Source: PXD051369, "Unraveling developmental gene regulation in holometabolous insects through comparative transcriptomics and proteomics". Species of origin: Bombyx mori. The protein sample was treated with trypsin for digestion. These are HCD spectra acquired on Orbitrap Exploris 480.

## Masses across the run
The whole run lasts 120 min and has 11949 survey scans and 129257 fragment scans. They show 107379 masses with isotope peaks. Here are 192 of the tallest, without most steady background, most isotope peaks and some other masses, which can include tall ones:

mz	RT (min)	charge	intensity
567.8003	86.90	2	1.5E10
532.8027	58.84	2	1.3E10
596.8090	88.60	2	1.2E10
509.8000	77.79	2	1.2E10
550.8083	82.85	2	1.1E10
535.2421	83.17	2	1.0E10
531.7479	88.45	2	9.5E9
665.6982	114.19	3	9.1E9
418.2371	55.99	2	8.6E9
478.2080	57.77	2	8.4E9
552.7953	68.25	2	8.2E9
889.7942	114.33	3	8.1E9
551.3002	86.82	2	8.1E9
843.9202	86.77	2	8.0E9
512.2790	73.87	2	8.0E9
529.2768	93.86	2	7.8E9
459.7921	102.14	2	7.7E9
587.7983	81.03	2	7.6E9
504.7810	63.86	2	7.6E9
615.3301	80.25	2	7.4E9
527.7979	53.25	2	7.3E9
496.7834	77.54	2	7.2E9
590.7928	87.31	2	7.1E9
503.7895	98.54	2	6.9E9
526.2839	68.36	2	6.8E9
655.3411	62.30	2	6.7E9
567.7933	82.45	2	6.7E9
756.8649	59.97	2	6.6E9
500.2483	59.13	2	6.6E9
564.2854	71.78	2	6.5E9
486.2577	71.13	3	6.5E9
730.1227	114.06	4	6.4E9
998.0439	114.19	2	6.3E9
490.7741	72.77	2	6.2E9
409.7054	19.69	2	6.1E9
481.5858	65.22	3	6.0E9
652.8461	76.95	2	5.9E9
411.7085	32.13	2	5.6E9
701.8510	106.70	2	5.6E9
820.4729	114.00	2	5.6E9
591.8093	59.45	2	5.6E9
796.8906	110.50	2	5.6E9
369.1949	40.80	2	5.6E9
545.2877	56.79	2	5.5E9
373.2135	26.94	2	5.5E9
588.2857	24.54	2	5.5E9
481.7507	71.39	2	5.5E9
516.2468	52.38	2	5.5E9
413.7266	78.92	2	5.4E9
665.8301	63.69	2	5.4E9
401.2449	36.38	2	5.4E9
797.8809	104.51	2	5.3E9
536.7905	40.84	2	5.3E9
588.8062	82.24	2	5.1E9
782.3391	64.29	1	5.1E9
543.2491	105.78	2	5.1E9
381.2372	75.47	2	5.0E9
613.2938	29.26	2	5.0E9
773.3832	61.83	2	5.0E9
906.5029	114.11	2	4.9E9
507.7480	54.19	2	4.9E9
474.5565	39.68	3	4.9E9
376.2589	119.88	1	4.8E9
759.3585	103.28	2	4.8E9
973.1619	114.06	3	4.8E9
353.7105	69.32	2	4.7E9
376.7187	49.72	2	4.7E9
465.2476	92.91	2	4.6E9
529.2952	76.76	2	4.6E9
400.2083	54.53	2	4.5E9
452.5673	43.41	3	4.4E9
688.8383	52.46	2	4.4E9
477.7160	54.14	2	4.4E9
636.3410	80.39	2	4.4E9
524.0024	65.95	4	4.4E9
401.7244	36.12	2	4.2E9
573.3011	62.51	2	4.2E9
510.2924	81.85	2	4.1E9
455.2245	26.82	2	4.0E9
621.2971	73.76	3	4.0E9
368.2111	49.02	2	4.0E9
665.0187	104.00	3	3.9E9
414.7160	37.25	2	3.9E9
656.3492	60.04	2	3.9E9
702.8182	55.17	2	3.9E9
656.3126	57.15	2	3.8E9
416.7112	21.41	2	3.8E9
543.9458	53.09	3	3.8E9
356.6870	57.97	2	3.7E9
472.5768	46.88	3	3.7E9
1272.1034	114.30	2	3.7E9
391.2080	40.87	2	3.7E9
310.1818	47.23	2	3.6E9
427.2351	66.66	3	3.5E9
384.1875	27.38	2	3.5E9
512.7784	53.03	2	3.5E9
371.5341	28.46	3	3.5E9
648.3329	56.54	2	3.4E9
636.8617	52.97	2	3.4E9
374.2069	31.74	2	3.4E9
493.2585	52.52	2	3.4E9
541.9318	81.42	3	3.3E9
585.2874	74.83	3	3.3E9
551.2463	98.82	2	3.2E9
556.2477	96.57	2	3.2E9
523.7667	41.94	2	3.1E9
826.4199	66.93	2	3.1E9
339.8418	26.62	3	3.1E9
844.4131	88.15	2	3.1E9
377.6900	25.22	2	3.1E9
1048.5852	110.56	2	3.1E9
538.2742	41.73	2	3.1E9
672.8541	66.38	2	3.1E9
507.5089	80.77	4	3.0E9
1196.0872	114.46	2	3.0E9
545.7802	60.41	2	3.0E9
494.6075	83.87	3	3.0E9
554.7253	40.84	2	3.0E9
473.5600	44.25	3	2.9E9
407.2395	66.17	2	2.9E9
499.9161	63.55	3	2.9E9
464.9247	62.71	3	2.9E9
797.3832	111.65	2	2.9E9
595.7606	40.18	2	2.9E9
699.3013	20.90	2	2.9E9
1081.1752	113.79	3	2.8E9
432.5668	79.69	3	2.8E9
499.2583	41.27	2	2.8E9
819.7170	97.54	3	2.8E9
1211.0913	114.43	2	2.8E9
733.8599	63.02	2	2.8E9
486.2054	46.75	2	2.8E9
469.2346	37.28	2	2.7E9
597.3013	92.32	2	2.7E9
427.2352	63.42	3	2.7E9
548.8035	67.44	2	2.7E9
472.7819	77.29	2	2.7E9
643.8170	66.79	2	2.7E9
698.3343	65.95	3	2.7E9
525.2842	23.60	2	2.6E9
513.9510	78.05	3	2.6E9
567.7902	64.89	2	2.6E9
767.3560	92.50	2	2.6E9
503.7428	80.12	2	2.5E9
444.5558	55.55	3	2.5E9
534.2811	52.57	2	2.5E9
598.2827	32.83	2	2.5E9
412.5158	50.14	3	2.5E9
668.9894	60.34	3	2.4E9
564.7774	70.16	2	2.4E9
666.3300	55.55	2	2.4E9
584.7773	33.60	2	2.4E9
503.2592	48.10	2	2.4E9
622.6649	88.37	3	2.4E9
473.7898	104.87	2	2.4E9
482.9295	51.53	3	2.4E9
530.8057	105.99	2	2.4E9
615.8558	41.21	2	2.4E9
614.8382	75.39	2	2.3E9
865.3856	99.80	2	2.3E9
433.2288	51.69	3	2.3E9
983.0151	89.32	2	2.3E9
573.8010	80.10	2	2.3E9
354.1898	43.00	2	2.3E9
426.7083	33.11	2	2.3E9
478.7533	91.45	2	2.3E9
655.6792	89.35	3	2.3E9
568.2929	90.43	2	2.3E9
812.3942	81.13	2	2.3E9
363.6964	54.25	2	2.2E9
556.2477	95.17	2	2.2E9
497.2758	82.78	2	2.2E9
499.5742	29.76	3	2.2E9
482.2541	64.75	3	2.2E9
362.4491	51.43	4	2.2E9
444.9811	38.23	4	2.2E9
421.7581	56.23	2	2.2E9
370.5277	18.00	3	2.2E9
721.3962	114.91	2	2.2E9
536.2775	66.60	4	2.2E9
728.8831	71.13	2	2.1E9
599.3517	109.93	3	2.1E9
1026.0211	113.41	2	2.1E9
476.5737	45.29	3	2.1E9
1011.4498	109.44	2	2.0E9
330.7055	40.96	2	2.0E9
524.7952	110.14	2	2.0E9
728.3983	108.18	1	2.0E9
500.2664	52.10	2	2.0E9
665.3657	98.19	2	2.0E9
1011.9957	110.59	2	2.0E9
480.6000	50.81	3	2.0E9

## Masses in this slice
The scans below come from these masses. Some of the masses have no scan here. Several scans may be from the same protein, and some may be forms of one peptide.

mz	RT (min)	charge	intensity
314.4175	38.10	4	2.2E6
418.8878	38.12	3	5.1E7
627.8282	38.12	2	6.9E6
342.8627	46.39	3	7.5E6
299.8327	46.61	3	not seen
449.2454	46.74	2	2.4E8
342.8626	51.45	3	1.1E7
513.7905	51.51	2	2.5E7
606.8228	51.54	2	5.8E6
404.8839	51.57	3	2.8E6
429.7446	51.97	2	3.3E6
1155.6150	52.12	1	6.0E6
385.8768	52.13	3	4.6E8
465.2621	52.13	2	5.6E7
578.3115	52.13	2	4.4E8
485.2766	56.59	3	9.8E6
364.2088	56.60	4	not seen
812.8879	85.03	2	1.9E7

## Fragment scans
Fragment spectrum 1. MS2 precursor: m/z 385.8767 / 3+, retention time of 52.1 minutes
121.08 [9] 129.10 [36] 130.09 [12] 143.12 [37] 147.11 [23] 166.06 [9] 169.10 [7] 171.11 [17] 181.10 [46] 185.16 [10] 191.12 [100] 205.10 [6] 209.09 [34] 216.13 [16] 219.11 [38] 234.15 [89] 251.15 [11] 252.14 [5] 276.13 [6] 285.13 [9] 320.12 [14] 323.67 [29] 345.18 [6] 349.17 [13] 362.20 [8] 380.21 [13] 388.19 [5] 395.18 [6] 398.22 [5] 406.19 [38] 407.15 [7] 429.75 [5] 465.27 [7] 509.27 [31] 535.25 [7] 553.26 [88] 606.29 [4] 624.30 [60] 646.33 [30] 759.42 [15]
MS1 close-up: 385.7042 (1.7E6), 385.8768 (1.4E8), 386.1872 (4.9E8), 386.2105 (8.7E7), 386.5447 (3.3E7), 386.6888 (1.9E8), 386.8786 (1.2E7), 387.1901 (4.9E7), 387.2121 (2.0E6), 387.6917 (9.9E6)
Matched peaks:
129.10  y1-H2O
130.09  y1-NH3
147.11  y1
209.09  b2-H2O
216.13  y2-H2O
234.15  y2
323.67  y5 2+
345.18  y3-NH3
362.20  y3
380.21  y6 2+
398.22  int(IHF)
429.75  y7 2+
465.27  y8 2+
509.27  y4
646.33  y5
759.42  y6
Proposed peptide: EPAVIHFQSK, probability 99%

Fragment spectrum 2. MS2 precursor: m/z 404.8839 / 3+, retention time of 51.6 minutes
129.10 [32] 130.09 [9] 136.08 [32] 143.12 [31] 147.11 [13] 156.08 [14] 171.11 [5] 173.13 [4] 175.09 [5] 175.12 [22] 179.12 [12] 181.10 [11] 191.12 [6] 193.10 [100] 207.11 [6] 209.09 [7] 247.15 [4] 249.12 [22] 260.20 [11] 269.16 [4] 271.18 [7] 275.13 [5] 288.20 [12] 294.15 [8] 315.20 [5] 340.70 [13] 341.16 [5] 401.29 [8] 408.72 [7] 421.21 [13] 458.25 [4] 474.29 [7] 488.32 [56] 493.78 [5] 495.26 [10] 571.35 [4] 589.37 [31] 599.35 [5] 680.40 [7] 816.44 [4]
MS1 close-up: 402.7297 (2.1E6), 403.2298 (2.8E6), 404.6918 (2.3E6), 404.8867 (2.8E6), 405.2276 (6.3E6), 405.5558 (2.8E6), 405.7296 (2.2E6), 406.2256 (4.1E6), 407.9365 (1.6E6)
Matched peaks:
129.10  y1-H2O
130.09  y1-NH3
147.11  y1
209.09  b2-H2O
408.72  y6 2+
458.25  y7 2+
493.78  y8 2+
816.44  y6
Proposed peptide: EPAVIH(cam)FQSK, probability 35%

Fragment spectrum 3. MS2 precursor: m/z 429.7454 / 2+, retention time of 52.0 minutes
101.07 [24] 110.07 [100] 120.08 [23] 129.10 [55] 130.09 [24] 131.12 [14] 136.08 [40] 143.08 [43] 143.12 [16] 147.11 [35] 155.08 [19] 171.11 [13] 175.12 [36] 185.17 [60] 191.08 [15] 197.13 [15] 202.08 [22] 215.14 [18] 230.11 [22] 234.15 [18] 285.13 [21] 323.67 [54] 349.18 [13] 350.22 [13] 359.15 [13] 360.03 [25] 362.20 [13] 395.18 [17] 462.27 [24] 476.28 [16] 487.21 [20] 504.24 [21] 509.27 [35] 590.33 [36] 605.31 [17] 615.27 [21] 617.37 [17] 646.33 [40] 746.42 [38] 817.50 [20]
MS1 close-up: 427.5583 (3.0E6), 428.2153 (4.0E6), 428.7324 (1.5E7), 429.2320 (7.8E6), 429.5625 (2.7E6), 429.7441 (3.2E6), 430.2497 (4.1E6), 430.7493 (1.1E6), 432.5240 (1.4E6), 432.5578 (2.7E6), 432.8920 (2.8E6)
Relative to scan 1, the neutral mass is about 297.13 Da lighter. Shared peaks include that scan's y1, y2, y3, y4, y5 and y5 2+.
Matched peaks:
101.07  imm(Q)
110.07  imm(H)
120.08  imm(F)
129.10  y1-H2O
130.09  y1-NH3
147.11  y1
185.17  a2
234.15  y2
323.67  y5 2+
350.22  b3
362.20  y3
509.27  y4
646.33  y5
Proposed peptide: VIHFQSK, probability 99%

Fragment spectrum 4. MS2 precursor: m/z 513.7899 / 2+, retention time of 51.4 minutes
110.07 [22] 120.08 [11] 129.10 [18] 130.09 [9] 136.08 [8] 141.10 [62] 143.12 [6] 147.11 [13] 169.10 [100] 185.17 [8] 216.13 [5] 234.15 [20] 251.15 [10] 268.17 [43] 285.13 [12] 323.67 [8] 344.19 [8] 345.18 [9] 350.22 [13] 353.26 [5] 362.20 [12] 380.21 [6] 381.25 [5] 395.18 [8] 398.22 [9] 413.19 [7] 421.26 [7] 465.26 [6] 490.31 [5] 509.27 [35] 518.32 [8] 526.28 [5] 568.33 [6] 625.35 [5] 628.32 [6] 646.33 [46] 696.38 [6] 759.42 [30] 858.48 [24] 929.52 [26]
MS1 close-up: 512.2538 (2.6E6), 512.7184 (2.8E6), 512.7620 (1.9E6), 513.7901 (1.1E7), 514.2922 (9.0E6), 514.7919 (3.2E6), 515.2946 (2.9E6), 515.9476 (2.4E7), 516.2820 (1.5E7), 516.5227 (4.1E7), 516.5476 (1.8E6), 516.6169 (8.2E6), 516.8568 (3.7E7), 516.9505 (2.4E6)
Relative to scan 1, this peptide measures about 129.04 Da lighter. Recurring here: scan 1's y2, y3, y4, y5, y5 2+, y6, y6 2+ and y8 2+.
Matched peaks:
110.07  imm(H)
120.08  imm(F)
129.10  y1-H2O
130.09  y1-NH3
141.10  a2
147.11  y1
169.10  b2
216.13  y2-H2O
234.15  y2
251.15  int(IH)
268.17  b3
285.13  int(HF)
323.67  y5 2+
344.19  y3-H2O
345.18  y3-NH3
350.22  int(VIH)
353.26  a4
362.20  y3
380.21  y6 2+
381.25  b4
398.22  int(IHF)
413.19  int(HFQ)
421.26  int(AVIH)
465.26  y8 2+
509.27  y4
526.28  int(IHFQ)
628.32  y5-H2O
646.33  y5
759.42  y6
858.48  y7
929.52  y8
Proposed peptide: PAVIHFQSK, probability 99%

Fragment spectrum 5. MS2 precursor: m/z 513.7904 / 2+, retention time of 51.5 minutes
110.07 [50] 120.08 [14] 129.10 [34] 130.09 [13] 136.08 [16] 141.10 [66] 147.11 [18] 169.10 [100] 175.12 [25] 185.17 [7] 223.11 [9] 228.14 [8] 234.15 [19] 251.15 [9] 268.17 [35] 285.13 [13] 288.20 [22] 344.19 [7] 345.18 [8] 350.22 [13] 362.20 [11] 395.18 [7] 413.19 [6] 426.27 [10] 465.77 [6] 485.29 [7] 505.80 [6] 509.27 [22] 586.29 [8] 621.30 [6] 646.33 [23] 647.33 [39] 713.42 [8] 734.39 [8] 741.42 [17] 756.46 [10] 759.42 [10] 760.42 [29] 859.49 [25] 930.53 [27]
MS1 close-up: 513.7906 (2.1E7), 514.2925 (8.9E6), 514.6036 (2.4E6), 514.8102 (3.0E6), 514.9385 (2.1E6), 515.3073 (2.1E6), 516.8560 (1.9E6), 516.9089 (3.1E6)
Same precursor as scan 4 and at about the same time. Shared peaks include scan 4's b2, b3, y1, y2, y3, y4, y5 and y6.
Matched peaks:
110.07  imm(H)
120.08  imm(F)
129.10  y1-H2O
130.09  y1-NH3
141.10  a2
147.11  y1
169.10  b2
234.15  y2
251.15  int(IH)
268.17  b3
285.13  int(HF)
344.19  y3-H2O
345.18  y3-NH3
350.22  int(VIH)
362.20  y3
413.19  int(HFQ)
509.27  y4
646.33  y5
759.42  y6
Proposed peptide: PAVIHFQSK, probability 99%

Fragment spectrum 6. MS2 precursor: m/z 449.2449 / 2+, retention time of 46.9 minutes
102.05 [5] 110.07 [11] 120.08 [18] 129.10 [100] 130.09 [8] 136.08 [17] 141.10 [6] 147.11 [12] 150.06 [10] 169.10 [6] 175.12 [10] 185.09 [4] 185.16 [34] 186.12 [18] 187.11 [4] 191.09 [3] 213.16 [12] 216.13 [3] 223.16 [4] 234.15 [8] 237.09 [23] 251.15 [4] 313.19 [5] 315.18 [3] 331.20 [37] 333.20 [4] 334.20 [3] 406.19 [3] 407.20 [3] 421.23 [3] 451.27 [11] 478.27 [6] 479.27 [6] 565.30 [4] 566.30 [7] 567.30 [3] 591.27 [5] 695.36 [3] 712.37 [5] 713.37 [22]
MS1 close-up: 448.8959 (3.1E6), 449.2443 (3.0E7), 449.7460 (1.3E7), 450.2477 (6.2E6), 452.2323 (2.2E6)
Matched peaks:
120.08  imm(F)
129.10  y1-H2O
130.09  y1-NH3
147.11  y1
169.10  b2-NH3
186.12  b2
216.13  y2-H2O
234.15  y2
313.19  y3-H2O
315.18  b3-H2O
331.20  y3
478.27  y4
565.30  y5
567.30  b5
712.37  y6
Proposed peptide: GKFSFPSK, probability 99%

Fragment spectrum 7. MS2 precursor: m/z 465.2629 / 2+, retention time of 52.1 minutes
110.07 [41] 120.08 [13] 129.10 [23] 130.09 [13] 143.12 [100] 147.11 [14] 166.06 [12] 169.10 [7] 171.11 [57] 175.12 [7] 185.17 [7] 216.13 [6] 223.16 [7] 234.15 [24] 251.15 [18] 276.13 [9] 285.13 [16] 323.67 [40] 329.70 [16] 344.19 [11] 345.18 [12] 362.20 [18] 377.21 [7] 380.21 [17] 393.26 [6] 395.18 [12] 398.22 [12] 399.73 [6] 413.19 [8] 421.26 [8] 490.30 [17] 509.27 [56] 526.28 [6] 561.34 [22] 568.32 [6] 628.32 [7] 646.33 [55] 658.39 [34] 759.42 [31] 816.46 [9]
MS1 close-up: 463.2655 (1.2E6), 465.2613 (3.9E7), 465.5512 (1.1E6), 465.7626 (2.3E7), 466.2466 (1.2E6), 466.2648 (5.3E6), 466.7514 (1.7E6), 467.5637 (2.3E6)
Against scan 3, this peptide measures about 71.03 Da heavier. Shared peaks include scan 3's y1, y2, y3, y4, y5 and y5 2+. Moved by the same mass: scan 3's b3 to 421.26 (b4 here).
Matched peaks:
110.07  imm(H)
120.08  imm(F)
129.10  y1-H2O
130.09  y1-NH3
143.12  a2
147.11  y1
171.11  b2
216.13  y2-H2O
223.16  int(IH-CO)
234.15  y2
251.15  int(IH)
276.13  int(FQ)
285.13  int(HF)
323.67  y5 2+
344.19  y3-H2O
345.18  y3-NH3
362.20  y3
380.21  y6 2+
393.26  a4
398.22  int(IHF)
413.19  int(HFQ)
421.26  b4
509.27  y4
526.28  int(IHFQ)
568.32  b5
628.32  y5-H2O
646.33  y5
759.42  y6
Proposed peptide: AVIHFQSK, probability 99%

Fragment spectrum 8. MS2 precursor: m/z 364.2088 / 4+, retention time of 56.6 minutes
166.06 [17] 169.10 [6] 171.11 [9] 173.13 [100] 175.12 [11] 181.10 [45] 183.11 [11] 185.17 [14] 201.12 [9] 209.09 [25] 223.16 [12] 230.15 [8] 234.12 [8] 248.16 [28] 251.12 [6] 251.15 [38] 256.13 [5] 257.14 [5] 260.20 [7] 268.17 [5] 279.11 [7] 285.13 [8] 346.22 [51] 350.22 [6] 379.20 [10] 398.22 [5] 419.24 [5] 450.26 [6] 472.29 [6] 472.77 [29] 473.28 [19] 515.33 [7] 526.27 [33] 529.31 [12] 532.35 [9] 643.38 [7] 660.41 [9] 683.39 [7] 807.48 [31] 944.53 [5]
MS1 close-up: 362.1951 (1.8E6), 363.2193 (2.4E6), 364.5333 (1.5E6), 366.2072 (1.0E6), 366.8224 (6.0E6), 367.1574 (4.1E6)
Against scan 1, this peptide measures about 298.20 Da heavier. Shifted by that mass, divided by the ion's charge: that scan's y2 to 532.35 (y4 here), y3 to 660.41 (y5 here), y4 to 807.48 (y6 here), y5 to 944.53 (y7 here), y5 2+ to 472.77 (y7 2+ here).
Matched peaks:
209.09  b2-H2O
260.20  y2
268.17  int(PAV)
350.22  int(VIH)
379.20  b4-H2O
398.22  int(IHF)
472.77  y7 2+
529.31  y8 2+
532.35  y4
643.38  y5-NH3
660.41  y5
807.48  y6
944.53  y7
Proposed peptide: EPAVIHFQSK(cam)LK, probability 75%

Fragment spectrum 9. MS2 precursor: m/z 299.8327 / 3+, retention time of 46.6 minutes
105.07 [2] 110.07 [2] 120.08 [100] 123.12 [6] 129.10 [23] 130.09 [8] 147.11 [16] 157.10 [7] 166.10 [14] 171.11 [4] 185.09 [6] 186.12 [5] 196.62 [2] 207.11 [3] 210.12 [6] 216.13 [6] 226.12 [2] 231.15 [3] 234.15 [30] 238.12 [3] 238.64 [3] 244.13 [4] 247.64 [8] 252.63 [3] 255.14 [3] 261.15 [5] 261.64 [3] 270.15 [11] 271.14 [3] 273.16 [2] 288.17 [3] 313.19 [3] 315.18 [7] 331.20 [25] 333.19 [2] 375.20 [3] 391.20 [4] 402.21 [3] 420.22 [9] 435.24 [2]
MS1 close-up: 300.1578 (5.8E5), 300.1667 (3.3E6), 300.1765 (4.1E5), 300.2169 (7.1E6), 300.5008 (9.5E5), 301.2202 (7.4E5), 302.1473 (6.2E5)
The same neutral mass as scan 6, in a different charge state and at about the same time. The peaks in common include that scan's b2, y1, y2 and y3.
Matched peaks:
120.08  imm(F)
129.10  y1-H2O
130.09  y1-NH3
147.11  y1
157.10  y3-H2O 2+
166.10  y3 2+
185.09  int(PS)
186.12  b2
216.13  y2-H2O
234.15  y2
313.19  y3-H2O
315.18  b3-H2O
331.20  y3
333.19  b3
402.21  b4-H2O
420.22  b4
Proposed peptide: GKFSFPSK, probability 99%

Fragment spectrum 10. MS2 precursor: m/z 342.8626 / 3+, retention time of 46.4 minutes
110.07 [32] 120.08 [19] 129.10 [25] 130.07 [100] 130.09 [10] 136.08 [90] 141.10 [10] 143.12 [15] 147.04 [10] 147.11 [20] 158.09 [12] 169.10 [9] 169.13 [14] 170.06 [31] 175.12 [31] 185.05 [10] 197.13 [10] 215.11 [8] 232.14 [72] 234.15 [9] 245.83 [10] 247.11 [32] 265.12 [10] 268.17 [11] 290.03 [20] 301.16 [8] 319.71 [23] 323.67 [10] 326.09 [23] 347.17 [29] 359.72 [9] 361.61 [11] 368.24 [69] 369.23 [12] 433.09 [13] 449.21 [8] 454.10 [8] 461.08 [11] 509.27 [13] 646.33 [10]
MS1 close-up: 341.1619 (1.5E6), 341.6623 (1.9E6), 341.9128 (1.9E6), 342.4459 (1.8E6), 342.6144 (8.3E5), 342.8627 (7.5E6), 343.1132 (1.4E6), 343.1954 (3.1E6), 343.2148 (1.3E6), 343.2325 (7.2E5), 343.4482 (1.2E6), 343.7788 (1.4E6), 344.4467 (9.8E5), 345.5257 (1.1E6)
The same neutral mass as scan 5, at another charge, but 5 min earlier. Shared peaks include scan 5's b2, b3, y1, y2, y4 and y5.
Matched peaks:
110.07  imm(H)
120.08  imm(F)
129.10  y1-H2O
130.09  y1-NH3
141.10  a2
147.11  y1
169.10  b2
234.15  y2
268.17  b3
323.67  y5 2+
509.27  y4
646.33  y5
Proposed peptide: PAVIHFQSK, probability 90%

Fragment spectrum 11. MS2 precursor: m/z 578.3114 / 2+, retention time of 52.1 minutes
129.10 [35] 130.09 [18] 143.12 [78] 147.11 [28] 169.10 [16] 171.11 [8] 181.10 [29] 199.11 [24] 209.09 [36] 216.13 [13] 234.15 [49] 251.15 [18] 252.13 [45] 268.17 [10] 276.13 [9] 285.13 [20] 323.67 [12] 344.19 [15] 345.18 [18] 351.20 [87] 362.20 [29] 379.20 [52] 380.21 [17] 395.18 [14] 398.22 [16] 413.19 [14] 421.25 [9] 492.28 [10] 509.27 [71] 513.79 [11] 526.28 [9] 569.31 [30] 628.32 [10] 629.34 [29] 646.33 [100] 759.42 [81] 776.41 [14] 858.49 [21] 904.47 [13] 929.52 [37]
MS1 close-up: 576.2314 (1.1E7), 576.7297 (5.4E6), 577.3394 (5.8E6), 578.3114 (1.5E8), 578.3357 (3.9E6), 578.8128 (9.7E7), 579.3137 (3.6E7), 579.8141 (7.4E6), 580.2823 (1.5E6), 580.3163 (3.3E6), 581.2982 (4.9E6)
The same neutral mass as scan 1, at another charge and at about the same time. The peaks in common include scan 1's y1, y2, y3, y4, y5, y5 2+ and y6.
Matched peaks:
129.10  y1-H2O
130.09  y1-NH3
143.12  int(AV-CO)
147.11  y1
169.10  int(PA)
171.11  int(AV)
199.11  a2
209.09  b2-H2O
216.13  y2-H2O
234.15  y2
251.15  int(IH)
268.17  int(PAV)
276.13  int(FQ)
285.13  int(HF)
323.67  y5 2+
344.19  y3-H2O
345.18  y3-NH3
362.20  y3
379.20  b4-H2O
398.22  int(IHF)
413.19  int(HFQ)
421.25  int(AVIH)
492.28  b5-H2O
509.27  y4
513.79  y9 2+
526.28  int(IHFQ)
569.31  p-H2O 2+
628.32  y5-H2O
629.34  b6-H2O
646.33  y5
759.42  y6
776.41  b7-H2O
858.49  y7
904.47  b8-H2O
929.52  y8
Proposed peptide: EPAVIHFQSK, probability 99%

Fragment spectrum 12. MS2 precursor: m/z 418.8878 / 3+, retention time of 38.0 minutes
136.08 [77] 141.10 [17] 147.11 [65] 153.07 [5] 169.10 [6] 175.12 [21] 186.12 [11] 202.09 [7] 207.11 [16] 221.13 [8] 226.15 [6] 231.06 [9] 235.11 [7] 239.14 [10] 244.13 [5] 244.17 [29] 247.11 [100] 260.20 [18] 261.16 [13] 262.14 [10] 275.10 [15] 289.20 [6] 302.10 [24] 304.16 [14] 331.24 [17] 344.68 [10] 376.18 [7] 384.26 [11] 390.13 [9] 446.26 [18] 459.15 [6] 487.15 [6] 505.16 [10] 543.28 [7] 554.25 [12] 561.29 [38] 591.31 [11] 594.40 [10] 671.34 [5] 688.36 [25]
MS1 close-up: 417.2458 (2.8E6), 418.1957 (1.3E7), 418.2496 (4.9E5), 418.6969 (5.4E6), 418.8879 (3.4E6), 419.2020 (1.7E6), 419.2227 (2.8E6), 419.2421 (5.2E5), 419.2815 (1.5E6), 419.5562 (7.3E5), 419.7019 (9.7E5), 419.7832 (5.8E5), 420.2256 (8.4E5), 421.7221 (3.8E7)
Relative to scan 9, the neutral mass is about 357.17 Da heavier. Shared peaks include that scan's b2 and y1. Moved by the same mass, divided by the ion's charge: scan 9's y2 to 591.31 (y5 here), y3 to 688.36 (y6 here), y3 2+ to 344.68 (y6 2+ here).
Matched peaks:
147.11  y1
169.10  b2-NH3
186.12  b2
244.13  y2-NH3
261.16  y2
344.68  y6 2+
376.18  y3
591.31  y5
671.34  y6-NH3
688.36  y6
Proposed peptide: GKFSFPSKDNK, probability 99%

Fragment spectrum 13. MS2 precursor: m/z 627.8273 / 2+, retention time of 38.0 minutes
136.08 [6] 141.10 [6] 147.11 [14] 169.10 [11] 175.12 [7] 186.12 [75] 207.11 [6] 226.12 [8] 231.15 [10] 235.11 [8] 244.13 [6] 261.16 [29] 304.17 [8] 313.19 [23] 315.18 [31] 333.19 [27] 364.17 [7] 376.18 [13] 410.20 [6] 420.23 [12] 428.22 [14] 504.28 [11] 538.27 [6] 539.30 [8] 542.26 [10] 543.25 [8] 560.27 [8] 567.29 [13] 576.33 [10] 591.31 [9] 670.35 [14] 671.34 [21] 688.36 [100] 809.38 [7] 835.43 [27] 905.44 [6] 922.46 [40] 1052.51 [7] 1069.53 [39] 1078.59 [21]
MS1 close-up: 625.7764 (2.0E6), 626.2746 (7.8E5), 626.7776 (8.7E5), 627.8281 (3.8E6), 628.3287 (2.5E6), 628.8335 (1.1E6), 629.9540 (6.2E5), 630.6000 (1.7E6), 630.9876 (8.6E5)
The same neutral mass as scan 12, at another charge and at about the same time. Shared peaks include that scan's b2, y1, y2, y3, y5 and y6.
Matched peaks:
147.11  y1
169.10  b2-NH3
186.12  b2
207.11  int(FS-CO)
235.11  int(FS)
244.13  y2-NH3
261.16  y2
313.19  int(PSK)
315.18  b3-H2O
333.19  b3
376.18  y3
420.23  b4
428.22  int(PSKD)
504.28  y4
539.30  a5
542.26  int(PSKDN)
567.29  b5
591.31  y5
670.35  y6-H2O
671.34  y6-NH3
688.36  y6
835.43  y7
905.44  y8-NH3
922.46  y8
1052.51  y9-NH3
1069.53  y9
Proposed peptide: GKFSFPSKDNK, probability 99%

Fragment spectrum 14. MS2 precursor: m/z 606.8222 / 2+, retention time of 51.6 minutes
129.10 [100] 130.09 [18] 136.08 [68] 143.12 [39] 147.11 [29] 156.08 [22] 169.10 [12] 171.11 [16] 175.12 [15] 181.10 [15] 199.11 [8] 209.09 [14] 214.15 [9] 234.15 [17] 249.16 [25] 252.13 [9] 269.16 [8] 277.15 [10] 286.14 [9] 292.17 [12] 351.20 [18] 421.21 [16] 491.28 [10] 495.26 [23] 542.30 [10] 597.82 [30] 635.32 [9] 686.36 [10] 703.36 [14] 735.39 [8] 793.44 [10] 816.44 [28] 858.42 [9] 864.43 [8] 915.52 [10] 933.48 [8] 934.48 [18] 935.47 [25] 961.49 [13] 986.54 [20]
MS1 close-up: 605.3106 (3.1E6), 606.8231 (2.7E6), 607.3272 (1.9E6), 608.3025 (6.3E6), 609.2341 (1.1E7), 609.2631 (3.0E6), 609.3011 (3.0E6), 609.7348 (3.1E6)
Against scan 1, the neutral mass is about 57.02 Da heavier. The peaks in common include scan 1's y1 and y2. Moved by the same mass: scan 1's y5 to 703.36, y6 to 816.44.
Matched peaks:
129.10  y1-H2O
130.09  y1-NH3
147.11  y1
199.11  a2
209.09  b2-H2O
234.15  y2
542.30  y9 2+
597.82  p-H2O 2+
686.36  b6-H2O
703.36  y5
816.44  y6
961.49  b8-H2O
986.54  y8
Proposed peptide: EPAVIH(cam)FQSK, probability 75%

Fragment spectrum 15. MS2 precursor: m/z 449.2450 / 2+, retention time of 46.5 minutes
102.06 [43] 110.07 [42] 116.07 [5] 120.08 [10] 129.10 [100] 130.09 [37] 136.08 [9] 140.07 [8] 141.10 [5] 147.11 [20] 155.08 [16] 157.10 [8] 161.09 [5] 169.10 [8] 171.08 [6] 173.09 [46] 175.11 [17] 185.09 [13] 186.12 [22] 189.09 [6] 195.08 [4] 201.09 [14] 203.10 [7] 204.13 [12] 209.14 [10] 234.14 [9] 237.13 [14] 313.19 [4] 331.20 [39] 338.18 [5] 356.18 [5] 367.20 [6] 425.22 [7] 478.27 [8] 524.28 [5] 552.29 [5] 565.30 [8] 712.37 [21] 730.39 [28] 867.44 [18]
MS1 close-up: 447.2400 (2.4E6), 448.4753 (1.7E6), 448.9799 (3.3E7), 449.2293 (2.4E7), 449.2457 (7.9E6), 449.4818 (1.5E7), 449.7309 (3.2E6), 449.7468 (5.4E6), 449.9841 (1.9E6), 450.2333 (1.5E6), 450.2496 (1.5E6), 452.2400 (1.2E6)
Same precursor as scan 6 and at about the same time. Recurring here: scan 6's b2, y1, y2, y3, y4, y5 and y6.
Matched peaks:
120.08  imm(F)
129.10  y1-H2O
130.09  y1-NH3
147.11  y1
169.10  b2-NH3
186.12  b2
234.14  y2
313.19  y3-H2O
331.20  y3
478.27  y4
565.30  y5
712.37  y6
Proposed peptide: GKFSFPSK, probability 99%

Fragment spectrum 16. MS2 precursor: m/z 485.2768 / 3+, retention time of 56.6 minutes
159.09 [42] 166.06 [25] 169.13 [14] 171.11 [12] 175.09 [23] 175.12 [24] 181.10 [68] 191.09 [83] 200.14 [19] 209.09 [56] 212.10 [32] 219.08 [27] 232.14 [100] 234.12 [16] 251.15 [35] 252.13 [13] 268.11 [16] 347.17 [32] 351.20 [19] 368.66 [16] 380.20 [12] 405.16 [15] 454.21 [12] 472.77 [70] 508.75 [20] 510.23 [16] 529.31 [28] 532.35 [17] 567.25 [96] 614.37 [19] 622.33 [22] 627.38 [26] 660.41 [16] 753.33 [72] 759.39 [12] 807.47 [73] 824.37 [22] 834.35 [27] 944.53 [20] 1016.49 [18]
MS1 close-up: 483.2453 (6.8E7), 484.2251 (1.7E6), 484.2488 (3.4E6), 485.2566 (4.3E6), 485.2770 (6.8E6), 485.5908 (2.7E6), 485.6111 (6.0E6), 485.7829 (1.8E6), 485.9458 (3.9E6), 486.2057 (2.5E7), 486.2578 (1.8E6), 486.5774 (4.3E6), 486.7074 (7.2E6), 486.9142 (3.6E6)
Against scan 1, this peptide measures about 298.20 Da heavier. Moved by the same mass, divided by the ion's charge: that scan's y2 to 532.35 (y4 here), y3 to 660.41 (y5 here), y4 to 807.47 (y6 here), y5 to 944.53 (y7 here), y5 2+ to 472.77 (y7 2+ here).
Matched peaks:
209.09  b2-H2O
472.77  y7 2+
529.31  y8 2+
532.35  y4
614.37  y10 2+
660.41  y5
807.47  y6
944.53  y7
Proposed peptide: EPAVIHFQSK(cam)LK, probability 65%; or EPAVIHFQSKLK(cam), probability 10%

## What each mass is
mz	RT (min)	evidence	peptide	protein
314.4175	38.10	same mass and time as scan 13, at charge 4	GKFSFPSKDNK	VG
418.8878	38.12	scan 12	GKFSFPSKDNK	VG
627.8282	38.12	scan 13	GKFSFPSKDNK	VG
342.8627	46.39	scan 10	PAVIHFQSK	VG
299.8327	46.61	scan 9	GKFSFPSK	VG
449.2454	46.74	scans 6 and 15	GKFSFPSK	VG
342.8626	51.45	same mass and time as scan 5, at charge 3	PAVIHFQSK	VG
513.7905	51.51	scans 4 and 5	PAVIHFQSK	VG
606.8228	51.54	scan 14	EPAVIH(cam)FQSK (uncertain)	VG, if the peptide is right
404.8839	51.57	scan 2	EPAVIH(cam)FQSK (only a guess)	VG, if the peptide is right
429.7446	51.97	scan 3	VIHFQSK	VG
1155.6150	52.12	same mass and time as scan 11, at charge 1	EPAVIHFQSK	VG
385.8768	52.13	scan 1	EPAVIHFQSK	VG
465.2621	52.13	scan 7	AVIHFQSK	VG
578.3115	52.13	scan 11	EPAVIHFQSK	VG
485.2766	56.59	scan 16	EPAVIHFQSK(cam)LK (uncertain)	VG, if the peptide is right
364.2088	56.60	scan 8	EPAVIHFQSK(cam)LK (uncertain)	VG, if the peptide is right
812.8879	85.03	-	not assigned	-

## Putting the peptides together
- Scans 1, 3, 4, 5, 6, 7, 9, 10, 11, 12, 13 and 15: 6 peptides of Vitellogenin (VG, Q27309). These scans cover residues 949-958 and 961-971 of its 1782 residues. Scans 2, 8, 14 and 16 may belong here too.